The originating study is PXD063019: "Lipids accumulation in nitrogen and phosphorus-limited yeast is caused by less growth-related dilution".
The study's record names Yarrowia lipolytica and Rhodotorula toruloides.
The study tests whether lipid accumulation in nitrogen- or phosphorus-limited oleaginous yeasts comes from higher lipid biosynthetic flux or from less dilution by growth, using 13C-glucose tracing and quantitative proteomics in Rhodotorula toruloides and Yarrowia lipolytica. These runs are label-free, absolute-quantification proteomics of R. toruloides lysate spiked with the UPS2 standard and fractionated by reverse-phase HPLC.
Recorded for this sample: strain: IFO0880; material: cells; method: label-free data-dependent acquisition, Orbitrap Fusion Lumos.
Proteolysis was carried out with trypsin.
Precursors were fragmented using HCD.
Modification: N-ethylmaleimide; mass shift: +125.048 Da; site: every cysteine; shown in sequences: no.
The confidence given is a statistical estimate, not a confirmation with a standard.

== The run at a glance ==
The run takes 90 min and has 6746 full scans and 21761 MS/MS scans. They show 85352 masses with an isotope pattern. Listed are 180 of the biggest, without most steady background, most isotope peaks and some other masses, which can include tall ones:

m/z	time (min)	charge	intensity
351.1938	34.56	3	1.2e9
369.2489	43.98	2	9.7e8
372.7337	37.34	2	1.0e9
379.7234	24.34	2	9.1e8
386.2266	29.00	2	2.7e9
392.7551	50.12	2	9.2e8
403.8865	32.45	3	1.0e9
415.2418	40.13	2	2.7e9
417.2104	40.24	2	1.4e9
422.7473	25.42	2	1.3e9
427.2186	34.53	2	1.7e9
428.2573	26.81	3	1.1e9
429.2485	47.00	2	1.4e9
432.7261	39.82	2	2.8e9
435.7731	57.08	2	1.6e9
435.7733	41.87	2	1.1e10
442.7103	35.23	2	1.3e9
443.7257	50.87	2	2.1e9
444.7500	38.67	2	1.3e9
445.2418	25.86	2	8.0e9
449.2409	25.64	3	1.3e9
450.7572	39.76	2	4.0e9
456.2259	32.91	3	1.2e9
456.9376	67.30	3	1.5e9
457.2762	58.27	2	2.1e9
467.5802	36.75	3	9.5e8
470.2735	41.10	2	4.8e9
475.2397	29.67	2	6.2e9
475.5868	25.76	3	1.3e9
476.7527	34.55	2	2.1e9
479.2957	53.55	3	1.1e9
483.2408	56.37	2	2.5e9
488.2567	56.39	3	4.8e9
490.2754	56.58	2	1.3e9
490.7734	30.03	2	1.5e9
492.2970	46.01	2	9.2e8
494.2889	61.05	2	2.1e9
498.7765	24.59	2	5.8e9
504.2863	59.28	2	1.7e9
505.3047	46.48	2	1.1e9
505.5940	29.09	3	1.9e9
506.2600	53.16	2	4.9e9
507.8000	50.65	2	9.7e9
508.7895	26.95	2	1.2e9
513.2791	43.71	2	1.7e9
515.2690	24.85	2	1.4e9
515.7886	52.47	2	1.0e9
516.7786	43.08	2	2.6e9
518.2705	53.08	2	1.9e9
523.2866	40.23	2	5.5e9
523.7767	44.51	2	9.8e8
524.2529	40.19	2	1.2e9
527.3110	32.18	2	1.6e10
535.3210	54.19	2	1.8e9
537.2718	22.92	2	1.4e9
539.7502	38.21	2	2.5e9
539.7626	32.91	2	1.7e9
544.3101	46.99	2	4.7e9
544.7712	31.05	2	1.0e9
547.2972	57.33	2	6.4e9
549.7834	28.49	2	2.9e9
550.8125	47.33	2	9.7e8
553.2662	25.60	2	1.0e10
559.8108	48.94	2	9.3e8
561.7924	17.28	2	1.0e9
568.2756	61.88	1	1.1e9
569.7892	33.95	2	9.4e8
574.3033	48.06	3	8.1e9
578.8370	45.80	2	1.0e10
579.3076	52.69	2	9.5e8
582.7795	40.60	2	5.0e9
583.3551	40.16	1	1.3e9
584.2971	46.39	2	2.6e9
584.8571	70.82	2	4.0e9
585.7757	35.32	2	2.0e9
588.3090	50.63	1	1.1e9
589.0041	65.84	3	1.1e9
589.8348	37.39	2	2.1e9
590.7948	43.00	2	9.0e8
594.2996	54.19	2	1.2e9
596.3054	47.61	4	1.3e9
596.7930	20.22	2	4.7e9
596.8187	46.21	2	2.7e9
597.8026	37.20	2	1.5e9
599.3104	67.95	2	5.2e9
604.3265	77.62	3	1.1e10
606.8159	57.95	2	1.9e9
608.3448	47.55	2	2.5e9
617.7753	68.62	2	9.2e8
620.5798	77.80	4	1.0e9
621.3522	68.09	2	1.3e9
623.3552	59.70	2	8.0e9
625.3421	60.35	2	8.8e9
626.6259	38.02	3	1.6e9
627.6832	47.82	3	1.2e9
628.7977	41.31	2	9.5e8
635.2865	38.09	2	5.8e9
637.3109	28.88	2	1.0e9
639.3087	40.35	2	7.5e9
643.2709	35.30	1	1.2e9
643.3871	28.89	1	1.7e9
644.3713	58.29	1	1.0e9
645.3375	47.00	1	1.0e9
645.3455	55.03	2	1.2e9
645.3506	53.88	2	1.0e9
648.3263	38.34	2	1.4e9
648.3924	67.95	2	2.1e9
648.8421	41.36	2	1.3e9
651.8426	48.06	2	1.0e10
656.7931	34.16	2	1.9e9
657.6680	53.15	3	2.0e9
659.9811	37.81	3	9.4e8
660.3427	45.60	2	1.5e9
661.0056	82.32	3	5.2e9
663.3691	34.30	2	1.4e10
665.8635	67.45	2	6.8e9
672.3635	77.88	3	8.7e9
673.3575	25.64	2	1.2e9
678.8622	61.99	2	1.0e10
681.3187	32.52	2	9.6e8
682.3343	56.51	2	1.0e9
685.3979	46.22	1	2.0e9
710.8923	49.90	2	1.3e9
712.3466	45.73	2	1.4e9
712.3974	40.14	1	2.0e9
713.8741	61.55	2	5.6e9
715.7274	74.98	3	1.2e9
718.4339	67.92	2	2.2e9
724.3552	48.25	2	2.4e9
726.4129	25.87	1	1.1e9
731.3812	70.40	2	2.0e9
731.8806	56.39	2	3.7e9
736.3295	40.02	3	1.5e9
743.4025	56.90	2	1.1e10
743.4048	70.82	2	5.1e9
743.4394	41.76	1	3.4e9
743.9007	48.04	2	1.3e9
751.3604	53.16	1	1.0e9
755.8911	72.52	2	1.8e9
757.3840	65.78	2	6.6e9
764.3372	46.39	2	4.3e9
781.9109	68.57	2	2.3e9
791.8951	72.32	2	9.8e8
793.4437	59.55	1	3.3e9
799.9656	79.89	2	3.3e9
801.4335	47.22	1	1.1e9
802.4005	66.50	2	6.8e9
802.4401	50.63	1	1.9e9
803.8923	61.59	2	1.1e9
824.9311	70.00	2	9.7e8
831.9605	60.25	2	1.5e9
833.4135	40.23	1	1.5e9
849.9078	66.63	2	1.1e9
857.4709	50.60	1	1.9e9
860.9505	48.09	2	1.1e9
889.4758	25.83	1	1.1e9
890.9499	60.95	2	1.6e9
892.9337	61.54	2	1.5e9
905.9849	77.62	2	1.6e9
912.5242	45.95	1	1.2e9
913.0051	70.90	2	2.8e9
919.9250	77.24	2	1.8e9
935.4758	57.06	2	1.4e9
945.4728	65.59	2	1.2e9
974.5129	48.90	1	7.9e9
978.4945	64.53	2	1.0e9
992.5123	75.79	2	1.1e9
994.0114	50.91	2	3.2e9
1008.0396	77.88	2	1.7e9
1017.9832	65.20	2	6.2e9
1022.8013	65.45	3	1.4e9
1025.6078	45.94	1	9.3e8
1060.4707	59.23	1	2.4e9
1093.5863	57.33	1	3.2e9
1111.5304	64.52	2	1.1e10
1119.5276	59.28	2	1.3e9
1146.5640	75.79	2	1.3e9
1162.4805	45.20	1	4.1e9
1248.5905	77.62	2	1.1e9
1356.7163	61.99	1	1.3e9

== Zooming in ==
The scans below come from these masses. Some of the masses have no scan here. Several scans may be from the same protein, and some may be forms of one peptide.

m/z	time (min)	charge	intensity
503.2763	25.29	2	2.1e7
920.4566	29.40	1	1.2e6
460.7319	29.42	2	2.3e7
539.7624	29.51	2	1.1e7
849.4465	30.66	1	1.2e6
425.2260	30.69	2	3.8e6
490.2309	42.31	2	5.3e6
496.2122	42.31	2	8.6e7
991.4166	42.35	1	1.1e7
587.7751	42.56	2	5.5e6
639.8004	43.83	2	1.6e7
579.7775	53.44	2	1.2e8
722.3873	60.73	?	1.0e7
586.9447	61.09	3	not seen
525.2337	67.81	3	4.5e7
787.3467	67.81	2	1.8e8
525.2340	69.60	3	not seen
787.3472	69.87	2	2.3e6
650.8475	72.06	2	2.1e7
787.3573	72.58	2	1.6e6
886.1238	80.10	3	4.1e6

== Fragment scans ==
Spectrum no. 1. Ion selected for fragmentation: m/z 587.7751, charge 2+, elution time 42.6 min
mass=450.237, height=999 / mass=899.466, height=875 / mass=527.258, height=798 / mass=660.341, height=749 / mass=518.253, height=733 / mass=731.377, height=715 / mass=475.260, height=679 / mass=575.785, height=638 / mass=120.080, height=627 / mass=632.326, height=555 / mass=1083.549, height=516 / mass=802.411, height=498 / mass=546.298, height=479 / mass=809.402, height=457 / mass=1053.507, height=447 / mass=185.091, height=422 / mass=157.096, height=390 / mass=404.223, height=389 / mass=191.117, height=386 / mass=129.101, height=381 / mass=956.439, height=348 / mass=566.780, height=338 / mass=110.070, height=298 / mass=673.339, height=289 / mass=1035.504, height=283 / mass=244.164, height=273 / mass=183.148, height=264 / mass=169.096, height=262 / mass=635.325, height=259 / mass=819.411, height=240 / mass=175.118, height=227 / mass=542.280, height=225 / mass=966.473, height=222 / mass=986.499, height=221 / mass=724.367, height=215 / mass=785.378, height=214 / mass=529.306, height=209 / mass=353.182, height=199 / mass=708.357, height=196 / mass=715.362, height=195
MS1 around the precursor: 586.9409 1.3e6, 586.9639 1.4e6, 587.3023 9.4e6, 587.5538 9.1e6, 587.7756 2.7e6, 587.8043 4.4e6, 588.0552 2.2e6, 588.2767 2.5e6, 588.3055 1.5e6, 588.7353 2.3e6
Fragment annotation: y(2) +PK (244.164); y(6) (708.357); y(7) +T (809.402); y(8) +M(ox) (956.439); y(1)-H2O (129.101); y(4)-NH3 (475.260); a(2) (191.117); Imm-F (120.080)
Peptide call: AFM(ox)TTDTFPK
Confidence: very likely, 90%
Protein: Arginine biosynthesis bifunctional protein ArgJ, mitochondrial (FGENESH: predicted gene_8.449, A0A0K3CIE7)
Likely also present: KPGHAGSPSFSPLPSPAANAATQR/4 at m/z 587.30, with y(1) (175.118); y(3) (404.223); y(5) (546.298); b(7) (635.325); y(6) (660.341); y(7) (731.377); y(8) (802.411); b(9) (819.411); y(9) (899.466); b(10) (966.473); y(10) (986.499); b(11) (1053.507); y(11) (1083.549)

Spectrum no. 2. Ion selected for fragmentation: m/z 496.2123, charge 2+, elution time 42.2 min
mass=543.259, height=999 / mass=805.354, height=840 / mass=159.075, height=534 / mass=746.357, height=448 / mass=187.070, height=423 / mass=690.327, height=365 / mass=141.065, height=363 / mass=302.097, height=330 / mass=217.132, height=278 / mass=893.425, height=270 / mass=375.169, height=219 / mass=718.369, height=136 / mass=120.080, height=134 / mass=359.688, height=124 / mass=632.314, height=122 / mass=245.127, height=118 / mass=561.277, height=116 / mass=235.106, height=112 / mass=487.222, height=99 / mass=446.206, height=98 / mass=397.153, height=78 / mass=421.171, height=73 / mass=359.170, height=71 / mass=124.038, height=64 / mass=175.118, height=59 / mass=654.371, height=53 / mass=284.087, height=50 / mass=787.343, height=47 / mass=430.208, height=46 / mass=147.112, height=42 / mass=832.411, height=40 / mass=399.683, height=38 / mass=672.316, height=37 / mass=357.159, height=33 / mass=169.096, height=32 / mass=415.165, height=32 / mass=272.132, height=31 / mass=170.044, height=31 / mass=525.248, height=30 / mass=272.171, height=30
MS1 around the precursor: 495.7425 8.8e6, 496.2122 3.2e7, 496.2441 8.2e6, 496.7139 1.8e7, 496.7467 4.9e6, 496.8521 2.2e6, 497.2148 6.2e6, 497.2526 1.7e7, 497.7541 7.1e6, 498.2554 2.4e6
Fragment annotation: y(1) +K (147.112); y(2) +C (375.169); y(3) +A (446.206); y(4) +P (543.259); y(4)++ (272.132); y(5) +F (690.327); y(6) +D (805.354); b(2) +GE (187.070); b(3) +D (302.097); y(2)-H2O (357.159); y(4)-H2O (525.248); y(6)-H2O (787.343); b(3)-H2O (284.087); a(2) (159.075); PA internal (169.096); FP-CO internal (217.132); FP internal (245.127); PAC internal (397.153); Imm-F (120.080)
Peptide call: GEDFPACK
Confidence: near certain, 99%
Protein: Cytochrome c oxidase subunit (Rt10032_c14g5211, A0A511KNU2)

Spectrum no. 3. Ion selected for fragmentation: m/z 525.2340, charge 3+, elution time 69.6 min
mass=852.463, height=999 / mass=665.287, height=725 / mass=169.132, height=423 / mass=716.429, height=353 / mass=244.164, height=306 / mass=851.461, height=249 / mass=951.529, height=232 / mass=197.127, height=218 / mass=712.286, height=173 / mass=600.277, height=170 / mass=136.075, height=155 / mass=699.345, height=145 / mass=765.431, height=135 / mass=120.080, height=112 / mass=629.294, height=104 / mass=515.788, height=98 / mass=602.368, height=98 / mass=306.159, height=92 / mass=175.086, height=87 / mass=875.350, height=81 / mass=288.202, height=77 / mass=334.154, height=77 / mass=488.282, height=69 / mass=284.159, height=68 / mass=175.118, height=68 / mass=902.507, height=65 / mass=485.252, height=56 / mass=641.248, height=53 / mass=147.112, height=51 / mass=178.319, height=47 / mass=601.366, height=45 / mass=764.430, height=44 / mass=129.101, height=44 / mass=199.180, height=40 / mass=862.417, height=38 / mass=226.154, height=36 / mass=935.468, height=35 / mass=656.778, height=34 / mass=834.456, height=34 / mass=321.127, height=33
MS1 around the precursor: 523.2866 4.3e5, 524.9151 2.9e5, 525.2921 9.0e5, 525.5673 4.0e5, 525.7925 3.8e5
Fragment annotation: y(1) +R (175.118); y(3) +YF (485.252); y(4) +D (600.277); y(5) +V (699.345); b(4) (641.248); b(4)++ (321.127); b(5) +A (712.286); b(6) +Y (875.350); Imm-F (120.080); Imm-Y (136.075)
Peptide call: HCFQAYVDYFR
Confidence: near certain, 99%
Protein: Cytochrome c oxidase subunit (Rt10032_c14g5211, A0A511KNU2)

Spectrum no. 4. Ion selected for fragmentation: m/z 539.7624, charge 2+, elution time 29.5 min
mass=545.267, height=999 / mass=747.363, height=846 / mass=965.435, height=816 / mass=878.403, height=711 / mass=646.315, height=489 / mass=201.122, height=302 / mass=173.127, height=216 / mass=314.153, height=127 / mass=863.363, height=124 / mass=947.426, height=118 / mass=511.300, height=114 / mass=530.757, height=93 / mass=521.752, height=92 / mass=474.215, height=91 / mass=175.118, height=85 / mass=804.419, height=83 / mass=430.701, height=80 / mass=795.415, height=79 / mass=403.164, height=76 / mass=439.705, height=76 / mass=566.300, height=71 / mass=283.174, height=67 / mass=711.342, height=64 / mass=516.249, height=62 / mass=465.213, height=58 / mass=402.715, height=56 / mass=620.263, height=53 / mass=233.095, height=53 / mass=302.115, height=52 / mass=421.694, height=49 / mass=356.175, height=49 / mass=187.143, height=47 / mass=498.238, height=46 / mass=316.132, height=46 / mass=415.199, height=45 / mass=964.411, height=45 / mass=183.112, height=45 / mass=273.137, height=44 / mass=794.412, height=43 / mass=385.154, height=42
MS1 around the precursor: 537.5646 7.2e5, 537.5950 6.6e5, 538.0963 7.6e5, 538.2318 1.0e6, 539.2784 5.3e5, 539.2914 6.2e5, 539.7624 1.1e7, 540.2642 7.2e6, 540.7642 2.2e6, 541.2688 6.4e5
Fragment annotation: y(1) +R (175.118); y(5) (545.267); y(5)++ (273.137); y(6) +T (646.315); y(7) +T (747.363); y(8) +M (878.403); y(8)++ (439.705); y(9) +S (965.435); b(2) +IS (201.122); y(8)-H2O++ (430.701); y(9)-H2O (947.426); y(9)-H2O++ (474.215); b(2)-H2O (183.112); b(3)-H2O (314.153); b(4)-H2O (415.199); b(5)-H2O (516.249); a(2) (173.127); prec-H2O++ (530.757); MT internal (233.095)
Peptide call: ISMTTPSGER
Confidence: near certain, 99%
Protein: 1,4-alpha-glucan-branching enzyme (FGENESH: predicted gene_2.602, A0A0K3CA92)

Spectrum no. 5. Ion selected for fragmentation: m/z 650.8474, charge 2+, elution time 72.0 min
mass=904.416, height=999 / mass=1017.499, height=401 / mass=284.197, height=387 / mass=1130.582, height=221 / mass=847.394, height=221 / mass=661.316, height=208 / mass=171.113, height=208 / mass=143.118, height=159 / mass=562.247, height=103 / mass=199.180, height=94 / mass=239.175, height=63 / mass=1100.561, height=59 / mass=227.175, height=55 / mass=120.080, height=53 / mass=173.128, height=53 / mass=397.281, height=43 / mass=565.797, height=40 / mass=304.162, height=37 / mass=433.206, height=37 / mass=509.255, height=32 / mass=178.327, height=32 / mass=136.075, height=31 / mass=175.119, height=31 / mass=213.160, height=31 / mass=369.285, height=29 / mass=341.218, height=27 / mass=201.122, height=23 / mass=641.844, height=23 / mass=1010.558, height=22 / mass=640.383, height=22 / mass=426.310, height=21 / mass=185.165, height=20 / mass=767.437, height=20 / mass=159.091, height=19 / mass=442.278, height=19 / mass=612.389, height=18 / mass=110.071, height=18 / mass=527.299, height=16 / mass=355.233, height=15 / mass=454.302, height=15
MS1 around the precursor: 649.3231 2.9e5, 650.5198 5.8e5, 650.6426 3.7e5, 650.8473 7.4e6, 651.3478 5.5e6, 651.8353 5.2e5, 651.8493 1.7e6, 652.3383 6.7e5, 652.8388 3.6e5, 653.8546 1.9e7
Fragment annotation: y(1) +R (175.119); y(2) +E (304.162); y(3) +E (433.206); y(4) +E (562.247); y(5) +V (661.316); y(6) +W (847.394); y(7) +G (904.416); y(8) +L (1017.499); y(8)++ (509.255); y(9) +L (1130.582); y(9)++ (565.797); b(2) +AV (171.113); b(3) +L (284.197); b(4) +L (397.281); b(5) +G (454.302); b(6) +W (640.383); a(2) (143.118); a(4) (369.285); a(5) (426.310); a(6) (612.389); prec-H2O++ (641.844); VL-CO internal (185.165); LL-CO internal (199.180); VL internal (213.160); LL internal (227.175); Imm-W (159.091)
Peptide call: AVLLGWVEEER
Confidence: near certain, 99%
Protein: ABC transporter ATP-binding protein (Rt10032_c06g2845, A0A511KEM6)

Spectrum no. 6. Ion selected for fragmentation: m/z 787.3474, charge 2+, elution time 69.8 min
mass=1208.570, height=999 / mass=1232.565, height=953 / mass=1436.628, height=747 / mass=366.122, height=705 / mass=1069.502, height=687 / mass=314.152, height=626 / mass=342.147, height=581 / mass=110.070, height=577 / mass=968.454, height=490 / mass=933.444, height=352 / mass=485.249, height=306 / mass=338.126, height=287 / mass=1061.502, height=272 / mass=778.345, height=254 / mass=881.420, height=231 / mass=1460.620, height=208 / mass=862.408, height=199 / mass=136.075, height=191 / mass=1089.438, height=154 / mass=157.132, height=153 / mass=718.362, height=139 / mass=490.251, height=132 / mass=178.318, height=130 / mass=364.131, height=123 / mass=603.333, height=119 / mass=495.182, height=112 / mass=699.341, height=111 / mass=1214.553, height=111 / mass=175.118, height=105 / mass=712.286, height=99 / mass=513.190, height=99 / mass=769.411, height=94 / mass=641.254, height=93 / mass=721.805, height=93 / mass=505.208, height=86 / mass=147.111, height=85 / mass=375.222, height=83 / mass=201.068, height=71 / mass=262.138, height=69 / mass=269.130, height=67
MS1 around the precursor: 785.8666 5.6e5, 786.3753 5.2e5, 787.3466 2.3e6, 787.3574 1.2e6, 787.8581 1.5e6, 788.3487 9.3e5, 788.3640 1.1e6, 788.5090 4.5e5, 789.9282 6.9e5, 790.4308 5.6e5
The same neutral mass as scan 3, at another charge and at about the same time. Recurring here: that scan's b(4), b(5), y(1), y(3) and y(5).
Fragment annotation: y(1) +R (175.118); y(3) +YF (485.249); y(5) +VD (699.341); y(6) +Y (862.408); y(7) +A (933.444); y(8) +Q (1061.502); y(9) +F (1208.570); y(10) +C (1436.628); b(2) +HC (366.122); b(3) +F (513.190); b(4) +Q (641.254); b(5) +A (712.286); b(8) +YVD (1089.438); b(3)-H2O (495.182); a(2) (338.126); prec-H2O++ (778.345); Imm-H (110.070); Imm-Y (136.075)
Peptide call: HCFQAYVDYFR
Confidence: near certain, 99%
Protein: Cytochrome c oxidase subunit (Rt10032_c14g5211, A0A511KNU2)

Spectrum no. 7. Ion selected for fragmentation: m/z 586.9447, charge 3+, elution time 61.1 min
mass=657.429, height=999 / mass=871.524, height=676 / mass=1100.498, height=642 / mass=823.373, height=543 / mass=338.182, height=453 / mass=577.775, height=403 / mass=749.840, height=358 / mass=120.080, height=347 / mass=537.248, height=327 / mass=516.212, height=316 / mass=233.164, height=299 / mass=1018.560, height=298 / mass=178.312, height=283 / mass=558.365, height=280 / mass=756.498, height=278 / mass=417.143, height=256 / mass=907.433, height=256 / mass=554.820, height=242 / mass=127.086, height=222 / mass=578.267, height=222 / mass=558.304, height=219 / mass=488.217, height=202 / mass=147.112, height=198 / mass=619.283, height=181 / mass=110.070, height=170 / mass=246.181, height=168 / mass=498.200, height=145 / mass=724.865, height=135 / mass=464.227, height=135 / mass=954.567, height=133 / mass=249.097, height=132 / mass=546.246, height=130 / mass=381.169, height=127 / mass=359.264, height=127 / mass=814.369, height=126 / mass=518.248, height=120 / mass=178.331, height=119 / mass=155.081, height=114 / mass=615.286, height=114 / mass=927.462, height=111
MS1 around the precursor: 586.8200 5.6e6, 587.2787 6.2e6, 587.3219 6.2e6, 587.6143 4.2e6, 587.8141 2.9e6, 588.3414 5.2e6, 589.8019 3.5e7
Fragment annotation: y(2) +YR (338.182); y(9) (1100.498); y(10)++ +H (619.283); y(12)++ +NF (749.840); y(13)++ +F (823.373); y(13)-H2O++ (814.369); a(2) (233.164); FNFH internal (546.246); Imm-H (110.070); Imm-F (120.080)
Peptide call: IFNFHPTNSFTDYR
Confidence: very likely, 90%
Protein: 1,4-alpha-glucan-branching enzyme (FGENESH: predicted gene_2.602, A0A0K3CA92)

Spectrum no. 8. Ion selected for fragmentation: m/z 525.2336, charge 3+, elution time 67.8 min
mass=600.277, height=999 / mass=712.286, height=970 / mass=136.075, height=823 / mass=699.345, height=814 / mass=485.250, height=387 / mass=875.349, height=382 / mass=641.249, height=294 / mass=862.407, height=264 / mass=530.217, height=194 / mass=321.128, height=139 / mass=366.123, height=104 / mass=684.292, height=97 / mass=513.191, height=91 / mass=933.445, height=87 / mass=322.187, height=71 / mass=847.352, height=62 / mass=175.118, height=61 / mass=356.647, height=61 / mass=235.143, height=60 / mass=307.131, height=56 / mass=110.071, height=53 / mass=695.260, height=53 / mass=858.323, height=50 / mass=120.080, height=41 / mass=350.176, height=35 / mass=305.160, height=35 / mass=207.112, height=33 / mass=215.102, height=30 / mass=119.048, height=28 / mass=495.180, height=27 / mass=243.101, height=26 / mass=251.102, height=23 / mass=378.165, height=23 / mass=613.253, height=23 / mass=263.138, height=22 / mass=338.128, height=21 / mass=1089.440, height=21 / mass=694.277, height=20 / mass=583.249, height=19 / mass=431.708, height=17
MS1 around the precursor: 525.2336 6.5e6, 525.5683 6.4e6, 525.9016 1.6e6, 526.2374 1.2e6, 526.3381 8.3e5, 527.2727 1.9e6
Same precursor as scan 3, but 2 min earlier. Shared peaks include scan 3's b(4), b(4)++, b(5), b(6), y(1), y(3), y(4) and y(5).
Fragment annotation: y(1) +R (175.118); y(2) +F (322.187); y(3) +Y (485.250); y(4) +D (600.277); y(5) +V (699.345); y(5)++ (350.176); y(6) +Y (862.407); y(6)++ (431.708); y(7) +A (933.445); b(2) +HC (366.123); b(3) +F (513.191); b(4) +Q (641.249); b(4)++ (321.128); b(5) +A (712.286); b(5)++ (356.647); b(6) +Y (875.349); b(8) +VD (1089.440); y(2)-NH3 (305.160); y(4)-NH3 (583.249); b(3)-H2O (495.180); b(5)-H2O (694.277); b(5)-NH3 (695.260); b(6)-NH3 (858.323); a(2) (338.128); a(4) (613.253); a(5) (684.292); a(6) (847.352); VD internal (215.102); YV-CO internal (235.143); YV internal (263.138); YVD internal (378.165); Imm-H (110.071); Imm-F (120.080); Imm-Y (136.075)
Peptide call: HCFQAYVDYFR
Confidence: near certain, 99%
Protein: Cytochrome c oxidase subunit (Rt10032_c14g5211, A0A511KNU2)

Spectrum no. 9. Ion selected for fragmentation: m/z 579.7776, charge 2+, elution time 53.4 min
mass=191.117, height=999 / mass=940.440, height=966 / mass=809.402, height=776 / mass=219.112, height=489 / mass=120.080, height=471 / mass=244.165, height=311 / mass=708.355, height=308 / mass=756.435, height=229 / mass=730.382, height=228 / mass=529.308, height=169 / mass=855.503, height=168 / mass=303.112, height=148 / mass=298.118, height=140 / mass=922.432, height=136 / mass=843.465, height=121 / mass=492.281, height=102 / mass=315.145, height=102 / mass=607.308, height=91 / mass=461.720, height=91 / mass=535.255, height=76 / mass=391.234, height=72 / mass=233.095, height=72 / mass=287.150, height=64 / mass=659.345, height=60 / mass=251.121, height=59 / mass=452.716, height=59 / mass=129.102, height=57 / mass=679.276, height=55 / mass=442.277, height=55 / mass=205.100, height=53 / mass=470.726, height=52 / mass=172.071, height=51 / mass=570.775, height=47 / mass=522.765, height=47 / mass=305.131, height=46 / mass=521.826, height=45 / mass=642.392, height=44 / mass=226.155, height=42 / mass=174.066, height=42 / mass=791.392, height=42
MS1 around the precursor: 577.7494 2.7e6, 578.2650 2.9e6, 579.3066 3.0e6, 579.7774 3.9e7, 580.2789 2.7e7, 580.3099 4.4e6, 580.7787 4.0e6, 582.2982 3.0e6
Against scan 1, the neutral mass is about 15.99 Da lighter. The peaks in common include that scan's y(2), y(6) and y(7). Moved by the same mass: scan 1's y(8) to 940.440.
Fragment annotation: y(2) +PK (244.165); y(3) +F (391.234); y(4) +T (492.281); y(5) +D (607.308); y(6) +T (708.355); y(7) +T (809.402); y(8) +M (940.440); y(8)++ (470.726); b(2) +AF (219.112); y(1)-H2O (129.102); y(2)-H2O (226.155); y(7)-H2O (791.392); y(8)-H2O (922.432); y(8)-H2O++ (461.720); y(9)-H2O++ (535.255); a(2) (191.117); prec-H2O++ (570.775); MT-CO internal (205.100); MT internal (233.095); Imm-F (120.080)
Peptide call: AFMTTDTFPK
Confidence: near certain, 99%
Protein: Arginine biosynthesis bifunctional protein ArgJ, mitochondrial (FGENESH: predicted gene_8.449, A0A0K3CIE7)

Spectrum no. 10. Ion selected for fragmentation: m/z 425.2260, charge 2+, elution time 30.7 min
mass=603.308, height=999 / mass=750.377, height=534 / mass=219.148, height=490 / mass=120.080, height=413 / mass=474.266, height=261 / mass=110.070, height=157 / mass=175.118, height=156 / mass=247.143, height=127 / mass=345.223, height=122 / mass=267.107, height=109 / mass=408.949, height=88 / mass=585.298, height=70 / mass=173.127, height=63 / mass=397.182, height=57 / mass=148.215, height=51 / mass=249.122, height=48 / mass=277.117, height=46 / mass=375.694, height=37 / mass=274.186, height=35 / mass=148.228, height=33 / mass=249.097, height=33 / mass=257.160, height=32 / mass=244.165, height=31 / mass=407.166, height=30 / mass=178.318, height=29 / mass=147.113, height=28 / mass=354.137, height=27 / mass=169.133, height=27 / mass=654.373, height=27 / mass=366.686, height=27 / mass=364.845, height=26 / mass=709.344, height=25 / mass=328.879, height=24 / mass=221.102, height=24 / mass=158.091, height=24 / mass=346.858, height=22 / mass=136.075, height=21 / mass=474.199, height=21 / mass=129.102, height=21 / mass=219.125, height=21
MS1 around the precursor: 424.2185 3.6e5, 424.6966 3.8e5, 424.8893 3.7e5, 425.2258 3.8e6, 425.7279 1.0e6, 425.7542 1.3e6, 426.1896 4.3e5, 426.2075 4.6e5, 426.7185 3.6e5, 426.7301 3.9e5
Fragment annotation: y(1) +R (175.118); y(2) +V (274.186); y(3) +A (345.223); y(4) +E (474.266); y(5) +E (603.308); y(6) +F (750.377); y(6)++ (375.694); b(2) +VF (247.143); y(1)-NH3 (158.091); y(2)-NH3 (257.160); y(5)-H2O (585.298); y(6)-H2O++ (366.686); a(2) (219.148); FE-CO internal (249.122); FE internal (277.117); Imm-F (120.080)
Peptide call: VFEEAVR
Confidence: near certain, 99%
Protein: Ran-interacting Mog1 protein (AAT19DRAFT_15564, A0A2T0A7M3)

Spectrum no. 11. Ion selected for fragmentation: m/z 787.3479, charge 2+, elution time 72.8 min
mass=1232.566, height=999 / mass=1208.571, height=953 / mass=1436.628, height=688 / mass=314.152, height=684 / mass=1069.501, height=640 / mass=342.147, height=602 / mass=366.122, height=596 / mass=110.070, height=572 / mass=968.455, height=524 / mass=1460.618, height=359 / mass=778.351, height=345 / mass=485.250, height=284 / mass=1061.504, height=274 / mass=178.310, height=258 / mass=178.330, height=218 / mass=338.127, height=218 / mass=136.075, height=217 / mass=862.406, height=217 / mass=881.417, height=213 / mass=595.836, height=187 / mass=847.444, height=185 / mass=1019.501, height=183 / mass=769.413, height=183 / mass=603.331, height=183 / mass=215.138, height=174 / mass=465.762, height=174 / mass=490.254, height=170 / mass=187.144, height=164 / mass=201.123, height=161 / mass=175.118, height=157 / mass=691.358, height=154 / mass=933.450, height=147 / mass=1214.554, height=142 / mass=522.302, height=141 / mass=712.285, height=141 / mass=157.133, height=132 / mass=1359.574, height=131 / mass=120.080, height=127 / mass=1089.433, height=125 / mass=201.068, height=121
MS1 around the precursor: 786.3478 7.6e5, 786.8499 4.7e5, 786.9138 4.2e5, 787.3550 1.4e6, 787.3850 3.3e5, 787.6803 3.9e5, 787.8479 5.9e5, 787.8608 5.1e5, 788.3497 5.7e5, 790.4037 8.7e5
The same precursor as scan 6, but 3 min later. The peaks in common include scan 6's b(5), y(1), y(3), y(6), y(7), y(8), y(9) and y(10).
Fragment annotation: y(1) +R (175.118); y(3) +YF (485.250); y(6) +YVD (862.406); y(7) +A (933.450); y(8) +Q (1061.504); y(9) +F (1208.571); y(10) +C (1436.628); b(2) +HC (366.122); b(5) +FQA (712.285); a(2) (338.127); Imm-H (110.070); Imm-F (120.080); Imm-Y (136.075)
Peptide call: HCFQAYVDYFR
Confidence: near certain, 99%
Protein: Cytochrome c oxidase subunit (Rt10032_c14g5211, A0A511KNU2)

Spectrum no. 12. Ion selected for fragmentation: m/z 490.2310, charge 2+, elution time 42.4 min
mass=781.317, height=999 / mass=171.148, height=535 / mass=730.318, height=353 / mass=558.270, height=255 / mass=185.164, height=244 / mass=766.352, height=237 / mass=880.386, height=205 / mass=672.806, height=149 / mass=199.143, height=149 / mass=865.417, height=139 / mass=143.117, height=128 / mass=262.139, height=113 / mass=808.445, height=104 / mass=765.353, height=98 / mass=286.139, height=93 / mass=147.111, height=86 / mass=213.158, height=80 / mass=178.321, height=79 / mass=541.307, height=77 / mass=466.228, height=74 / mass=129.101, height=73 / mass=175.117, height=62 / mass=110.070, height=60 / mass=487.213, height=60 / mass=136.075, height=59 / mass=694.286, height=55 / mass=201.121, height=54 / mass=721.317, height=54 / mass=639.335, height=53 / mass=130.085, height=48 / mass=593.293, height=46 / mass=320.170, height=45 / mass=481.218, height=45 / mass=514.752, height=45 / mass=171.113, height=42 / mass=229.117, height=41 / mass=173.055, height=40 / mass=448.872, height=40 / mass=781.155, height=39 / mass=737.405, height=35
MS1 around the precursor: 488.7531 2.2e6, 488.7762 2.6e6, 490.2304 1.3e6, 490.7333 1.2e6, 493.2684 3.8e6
Fragment annotation: y(1) +K (147.111); y(2) +D (262.139); y(4) +GF (466.228); y(5) +C (694.286); y(6) +S (781.317); y(7) +V (880.386); b(2) +VV (199.143); y(1)-H2O (129.101); y(1)-NH3 (130.085); a(2) (171.148); prec-H2O++ (481.218)
Peptide call: VVSCGFDK
Confidence: near certain, 98%
Protein: BY PROTMAP: gi|342319711|gb|EGU11658.1| Proteophosphoglycan 5 [Rhodotorula glutinis ATCC 204091] (FGENESH: predicted gene_6.362, A0A0K3CCU8)

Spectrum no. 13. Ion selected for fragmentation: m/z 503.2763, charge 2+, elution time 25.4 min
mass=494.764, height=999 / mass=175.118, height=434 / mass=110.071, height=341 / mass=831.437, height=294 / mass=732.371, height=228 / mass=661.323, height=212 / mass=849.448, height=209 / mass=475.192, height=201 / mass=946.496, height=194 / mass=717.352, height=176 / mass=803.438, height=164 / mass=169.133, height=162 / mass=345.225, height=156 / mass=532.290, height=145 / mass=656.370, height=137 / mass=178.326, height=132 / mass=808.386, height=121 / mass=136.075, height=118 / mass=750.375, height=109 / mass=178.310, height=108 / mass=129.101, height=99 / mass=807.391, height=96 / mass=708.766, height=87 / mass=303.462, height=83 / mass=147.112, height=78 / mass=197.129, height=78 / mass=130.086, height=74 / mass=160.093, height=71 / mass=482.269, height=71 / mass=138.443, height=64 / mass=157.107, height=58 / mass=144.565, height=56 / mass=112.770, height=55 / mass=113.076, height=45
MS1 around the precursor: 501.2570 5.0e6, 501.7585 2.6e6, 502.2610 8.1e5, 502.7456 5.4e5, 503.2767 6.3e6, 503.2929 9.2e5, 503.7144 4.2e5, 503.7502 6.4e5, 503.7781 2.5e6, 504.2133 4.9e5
Relative to scan 10, the neutral mass is about 156.10 Da heavier. Recurring here: scan 10's y(1), y(3) and y(6).
Fragment annotation: y(1) +R (175.118); y(3) +AV (345.225); y(6) +FEE (750.375); y(7) +V (849.448); b(4) (532.290); b(5) +E (661.323); b(6) +A (732.371); b(7) +V (831.437); y(1)-H2O (157.107); a(7) (803.438); prec-NH3++ (494.764)
Peptide call: RVFEEAVR
Confidence: near certain, 99%
Protein: Ran-interacting Mog1 protein (AAT19DRAFT_15564, A0A2T0A7M3)

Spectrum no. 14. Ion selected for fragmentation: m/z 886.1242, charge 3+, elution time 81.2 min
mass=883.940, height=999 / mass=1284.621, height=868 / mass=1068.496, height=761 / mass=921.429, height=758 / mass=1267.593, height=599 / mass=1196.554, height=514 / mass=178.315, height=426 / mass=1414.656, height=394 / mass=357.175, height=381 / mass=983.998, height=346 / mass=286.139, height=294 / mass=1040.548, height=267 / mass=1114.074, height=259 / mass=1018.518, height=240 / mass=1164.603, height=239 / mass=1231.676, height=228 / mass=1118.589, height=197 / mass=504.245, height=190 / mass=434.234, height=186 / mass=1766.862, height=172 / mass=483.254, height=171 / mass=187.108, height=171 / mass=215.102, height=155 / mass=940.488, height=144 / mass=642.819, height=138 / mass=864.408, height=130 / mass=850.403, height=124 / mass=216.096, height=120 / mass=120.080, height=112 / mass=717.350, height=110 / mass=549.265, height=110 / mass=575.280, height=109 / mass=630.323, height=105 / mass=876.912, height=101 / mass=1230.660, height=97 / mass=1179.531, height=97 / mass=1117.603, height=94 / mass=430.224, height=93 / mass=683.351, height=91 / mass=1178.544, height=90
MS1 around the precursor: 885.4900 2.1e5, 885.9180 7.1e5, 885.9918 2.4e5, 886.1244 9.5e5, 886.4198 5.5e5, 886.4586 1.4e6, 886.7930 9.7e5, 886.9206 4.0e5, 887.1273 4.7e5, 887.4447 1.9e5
Fragment annotation: y(12) (1284.621); y(12)++ (642.819); y(17) (1766.862); y(17)++ (883.940); y(18)++ +I (940.488); y(19)++ +S (983.998); y(20)++ +L (1040.548); y(21)++ +F (1114.074); y(22)++ +T (1164.603); b(2) +NT (216.096); b(4) +LT (430.224); y(12)-NH3 (1267.593); PASNI internal (483.254); Imm-F (120.080)
Peptide call: NTLTFLSIPASNIPPHFSSSETPAK
Confidence: very likely, 90%
Protein: FGENESH: predicted gene_15.120 protein (FGENESH: predicted gene_15.120, A0A0K3CPS0)

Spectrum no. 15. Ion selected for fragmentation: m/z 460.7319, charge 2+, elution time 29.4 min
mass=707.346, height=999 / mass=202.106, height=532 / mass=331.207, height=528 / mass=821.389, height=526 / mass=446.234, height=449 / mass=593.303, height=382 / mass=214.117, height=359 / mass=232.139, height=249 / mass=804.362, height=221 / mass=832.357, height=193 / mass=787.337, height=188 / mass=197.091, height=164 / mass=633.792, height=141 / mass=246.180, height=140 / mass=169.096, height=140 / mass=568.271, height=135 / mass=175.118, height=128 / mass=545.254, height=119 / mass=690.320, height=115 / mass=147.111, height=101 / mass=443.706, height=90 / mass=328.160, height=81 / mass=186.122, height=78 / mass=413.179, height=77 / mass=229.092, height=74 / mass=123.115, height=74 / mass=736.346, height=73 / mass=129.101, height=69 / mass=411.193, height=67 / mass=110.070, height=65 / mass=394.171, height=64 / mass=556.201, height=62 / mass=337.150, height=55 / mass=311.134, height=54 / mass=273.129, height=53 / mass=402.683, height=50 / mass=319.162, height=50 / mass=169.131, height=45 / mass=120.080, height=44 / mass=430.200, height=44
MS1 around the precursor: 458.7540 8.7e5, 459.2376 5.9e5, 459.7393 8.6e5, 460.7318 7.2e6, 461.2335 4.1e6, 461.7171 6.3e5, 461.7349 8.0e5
Fragment annotation: y(1) +R (175.118); y(2) +G (232.139); y(3) +V (331.207); y(4) +D (446.234); y(5) +F (593.303); y(6) +N (707.346); y(7) +N (821.389); y(7)++ (411.193); b(2) +VN (214.117); b(3) +N (328.160); y(6)-NH3 (690.320); y(7)-NH3 (804.362); y(7)-NH3++ (402.683); b(2)-NH3 (197.091); b(3)-NH3 (311.134); a(2) (186.122); NN internal (229.092); Imm-F (120.080)
Peptide call: VNNFDVGR
Confidence: near certain, 99%
Protein: RHTO0S04e04346g1_1 (RHTO0S_04e04346g, A0A061AQD0)

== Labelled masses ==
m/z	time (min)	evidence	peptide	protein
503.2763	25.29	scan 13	RVFEEAVR	Ran-interacting Mog1 protein (A0A2T0A7M3)
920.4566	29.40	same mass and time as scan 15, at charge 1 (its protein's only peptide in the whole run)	VNNFDVGR	RHTO0S04e04346g1_1 (A0A061AQD0) (rests on one peptide)
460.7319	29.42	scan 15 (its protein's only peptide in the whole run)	VNNFDVGR	RHTO0S04e04346g1_1 (A0A061AQD0) (rests on one peptide)
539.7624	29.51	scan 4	ISMTTPSGER	1,4-alpha-glucan-branching enzyme (A0A0K3CA92)
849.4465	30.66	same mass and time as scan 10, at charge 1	VFEEAVR	Ran-interacting Mog1 protein (A0A2T0A7M3)
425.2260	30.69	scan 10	VFEEAVR	Ran-interacting Mog1 protein (A0A2T0A7M3)
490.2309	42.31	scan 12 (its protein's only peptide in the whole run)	VVSCGFDK	BY PROTMAP: gi|342319711|gb|EGU11658.1| Proteophosphoglycan 5 [Rhodotorula glutinis ATCC 204091] (A0A0K3CCU8) (rests on one peptide)
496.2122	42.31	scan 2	GEDFPACK	Cytochrome c oxidase subunit (A0A511KNU2)
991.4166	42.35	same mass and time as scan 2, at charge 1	GEDFPACK	Cytochrome c oxidase subunit (A0A511KNU2)
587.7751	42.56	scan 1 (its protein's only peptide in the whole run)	AFM(ox)TTDTFPK	Arginine biosynthesis bifunctional protein ArgJ, mitochondrial (A0A0K3CIE7) (rests on one peptide)
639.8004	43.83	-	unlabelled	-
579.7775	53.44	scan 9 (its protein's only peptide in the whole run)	AFMTTDTFPK	Arginine biosynthesis bifunctional protein ArgJ, mitochondrial (A0A0K3CIE7) (rests on one peptide)
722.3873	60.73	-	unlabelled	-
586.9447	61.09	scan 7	IFNFHPTNSFTDYR	1,4-alpha-glucan-branching enzyme (A0A0K3CA92)
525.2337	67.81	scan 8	HCFQAYVDYFR	Cytochrome c oxidase subunit (A0A511KNU2)
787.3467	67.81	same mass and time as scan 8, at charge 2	HCFQAYVDYFR	Cytochrome c oxidase subunit (A0A511KNU2)
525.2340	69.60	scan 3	HCFQAYVDYFR	Cytochrome c oxidase subunit (A0A511KNU2)
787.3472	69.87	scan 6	HCFQAYVDYFR	Cytochrome c oxidase subunit (A0A511KNU2)
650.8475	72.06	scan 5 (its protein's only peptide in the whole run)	AVLLGWVEEER	ABC transporter ATP-binding protein (A0A511KEM6) (rests on one peptide)
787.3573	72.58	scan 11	HCFQAYVDYFR	Cytochrome c oxidase subunit (A0A511KNU2)
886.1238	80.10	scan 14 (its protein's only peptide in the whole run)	NTLTFLSIPASNIPPHFSSSETPAK	FGENESH: predicted gene_15.120 protein (A0A0K3CPS0) (rests on one peptide)

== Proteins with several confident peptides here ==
- Scans 2, 3, 6, 8 and 11: 2 peptides of Cytochrome c oxidase subunit (Rt10032_c14g5211, A0A511KNU2). These scans cover residues 28-38 and 44-51 of its 83 residues.
- Scans 4 and 7: 2 peptides of 1,4-alpha-glucan-branching enzyme (FGENESH: predicted gene_2.602, A0A0K3CA92). These scans cover residues 135-144 and 620-633 of its 693 residues.
- Scans 10 and 13: 2 peptides of Ran-interacting Mog1 protein (AAT19DRAFT_15564, A0A2T0A7M3). These scans cover residues 170-177 of its 196 residues.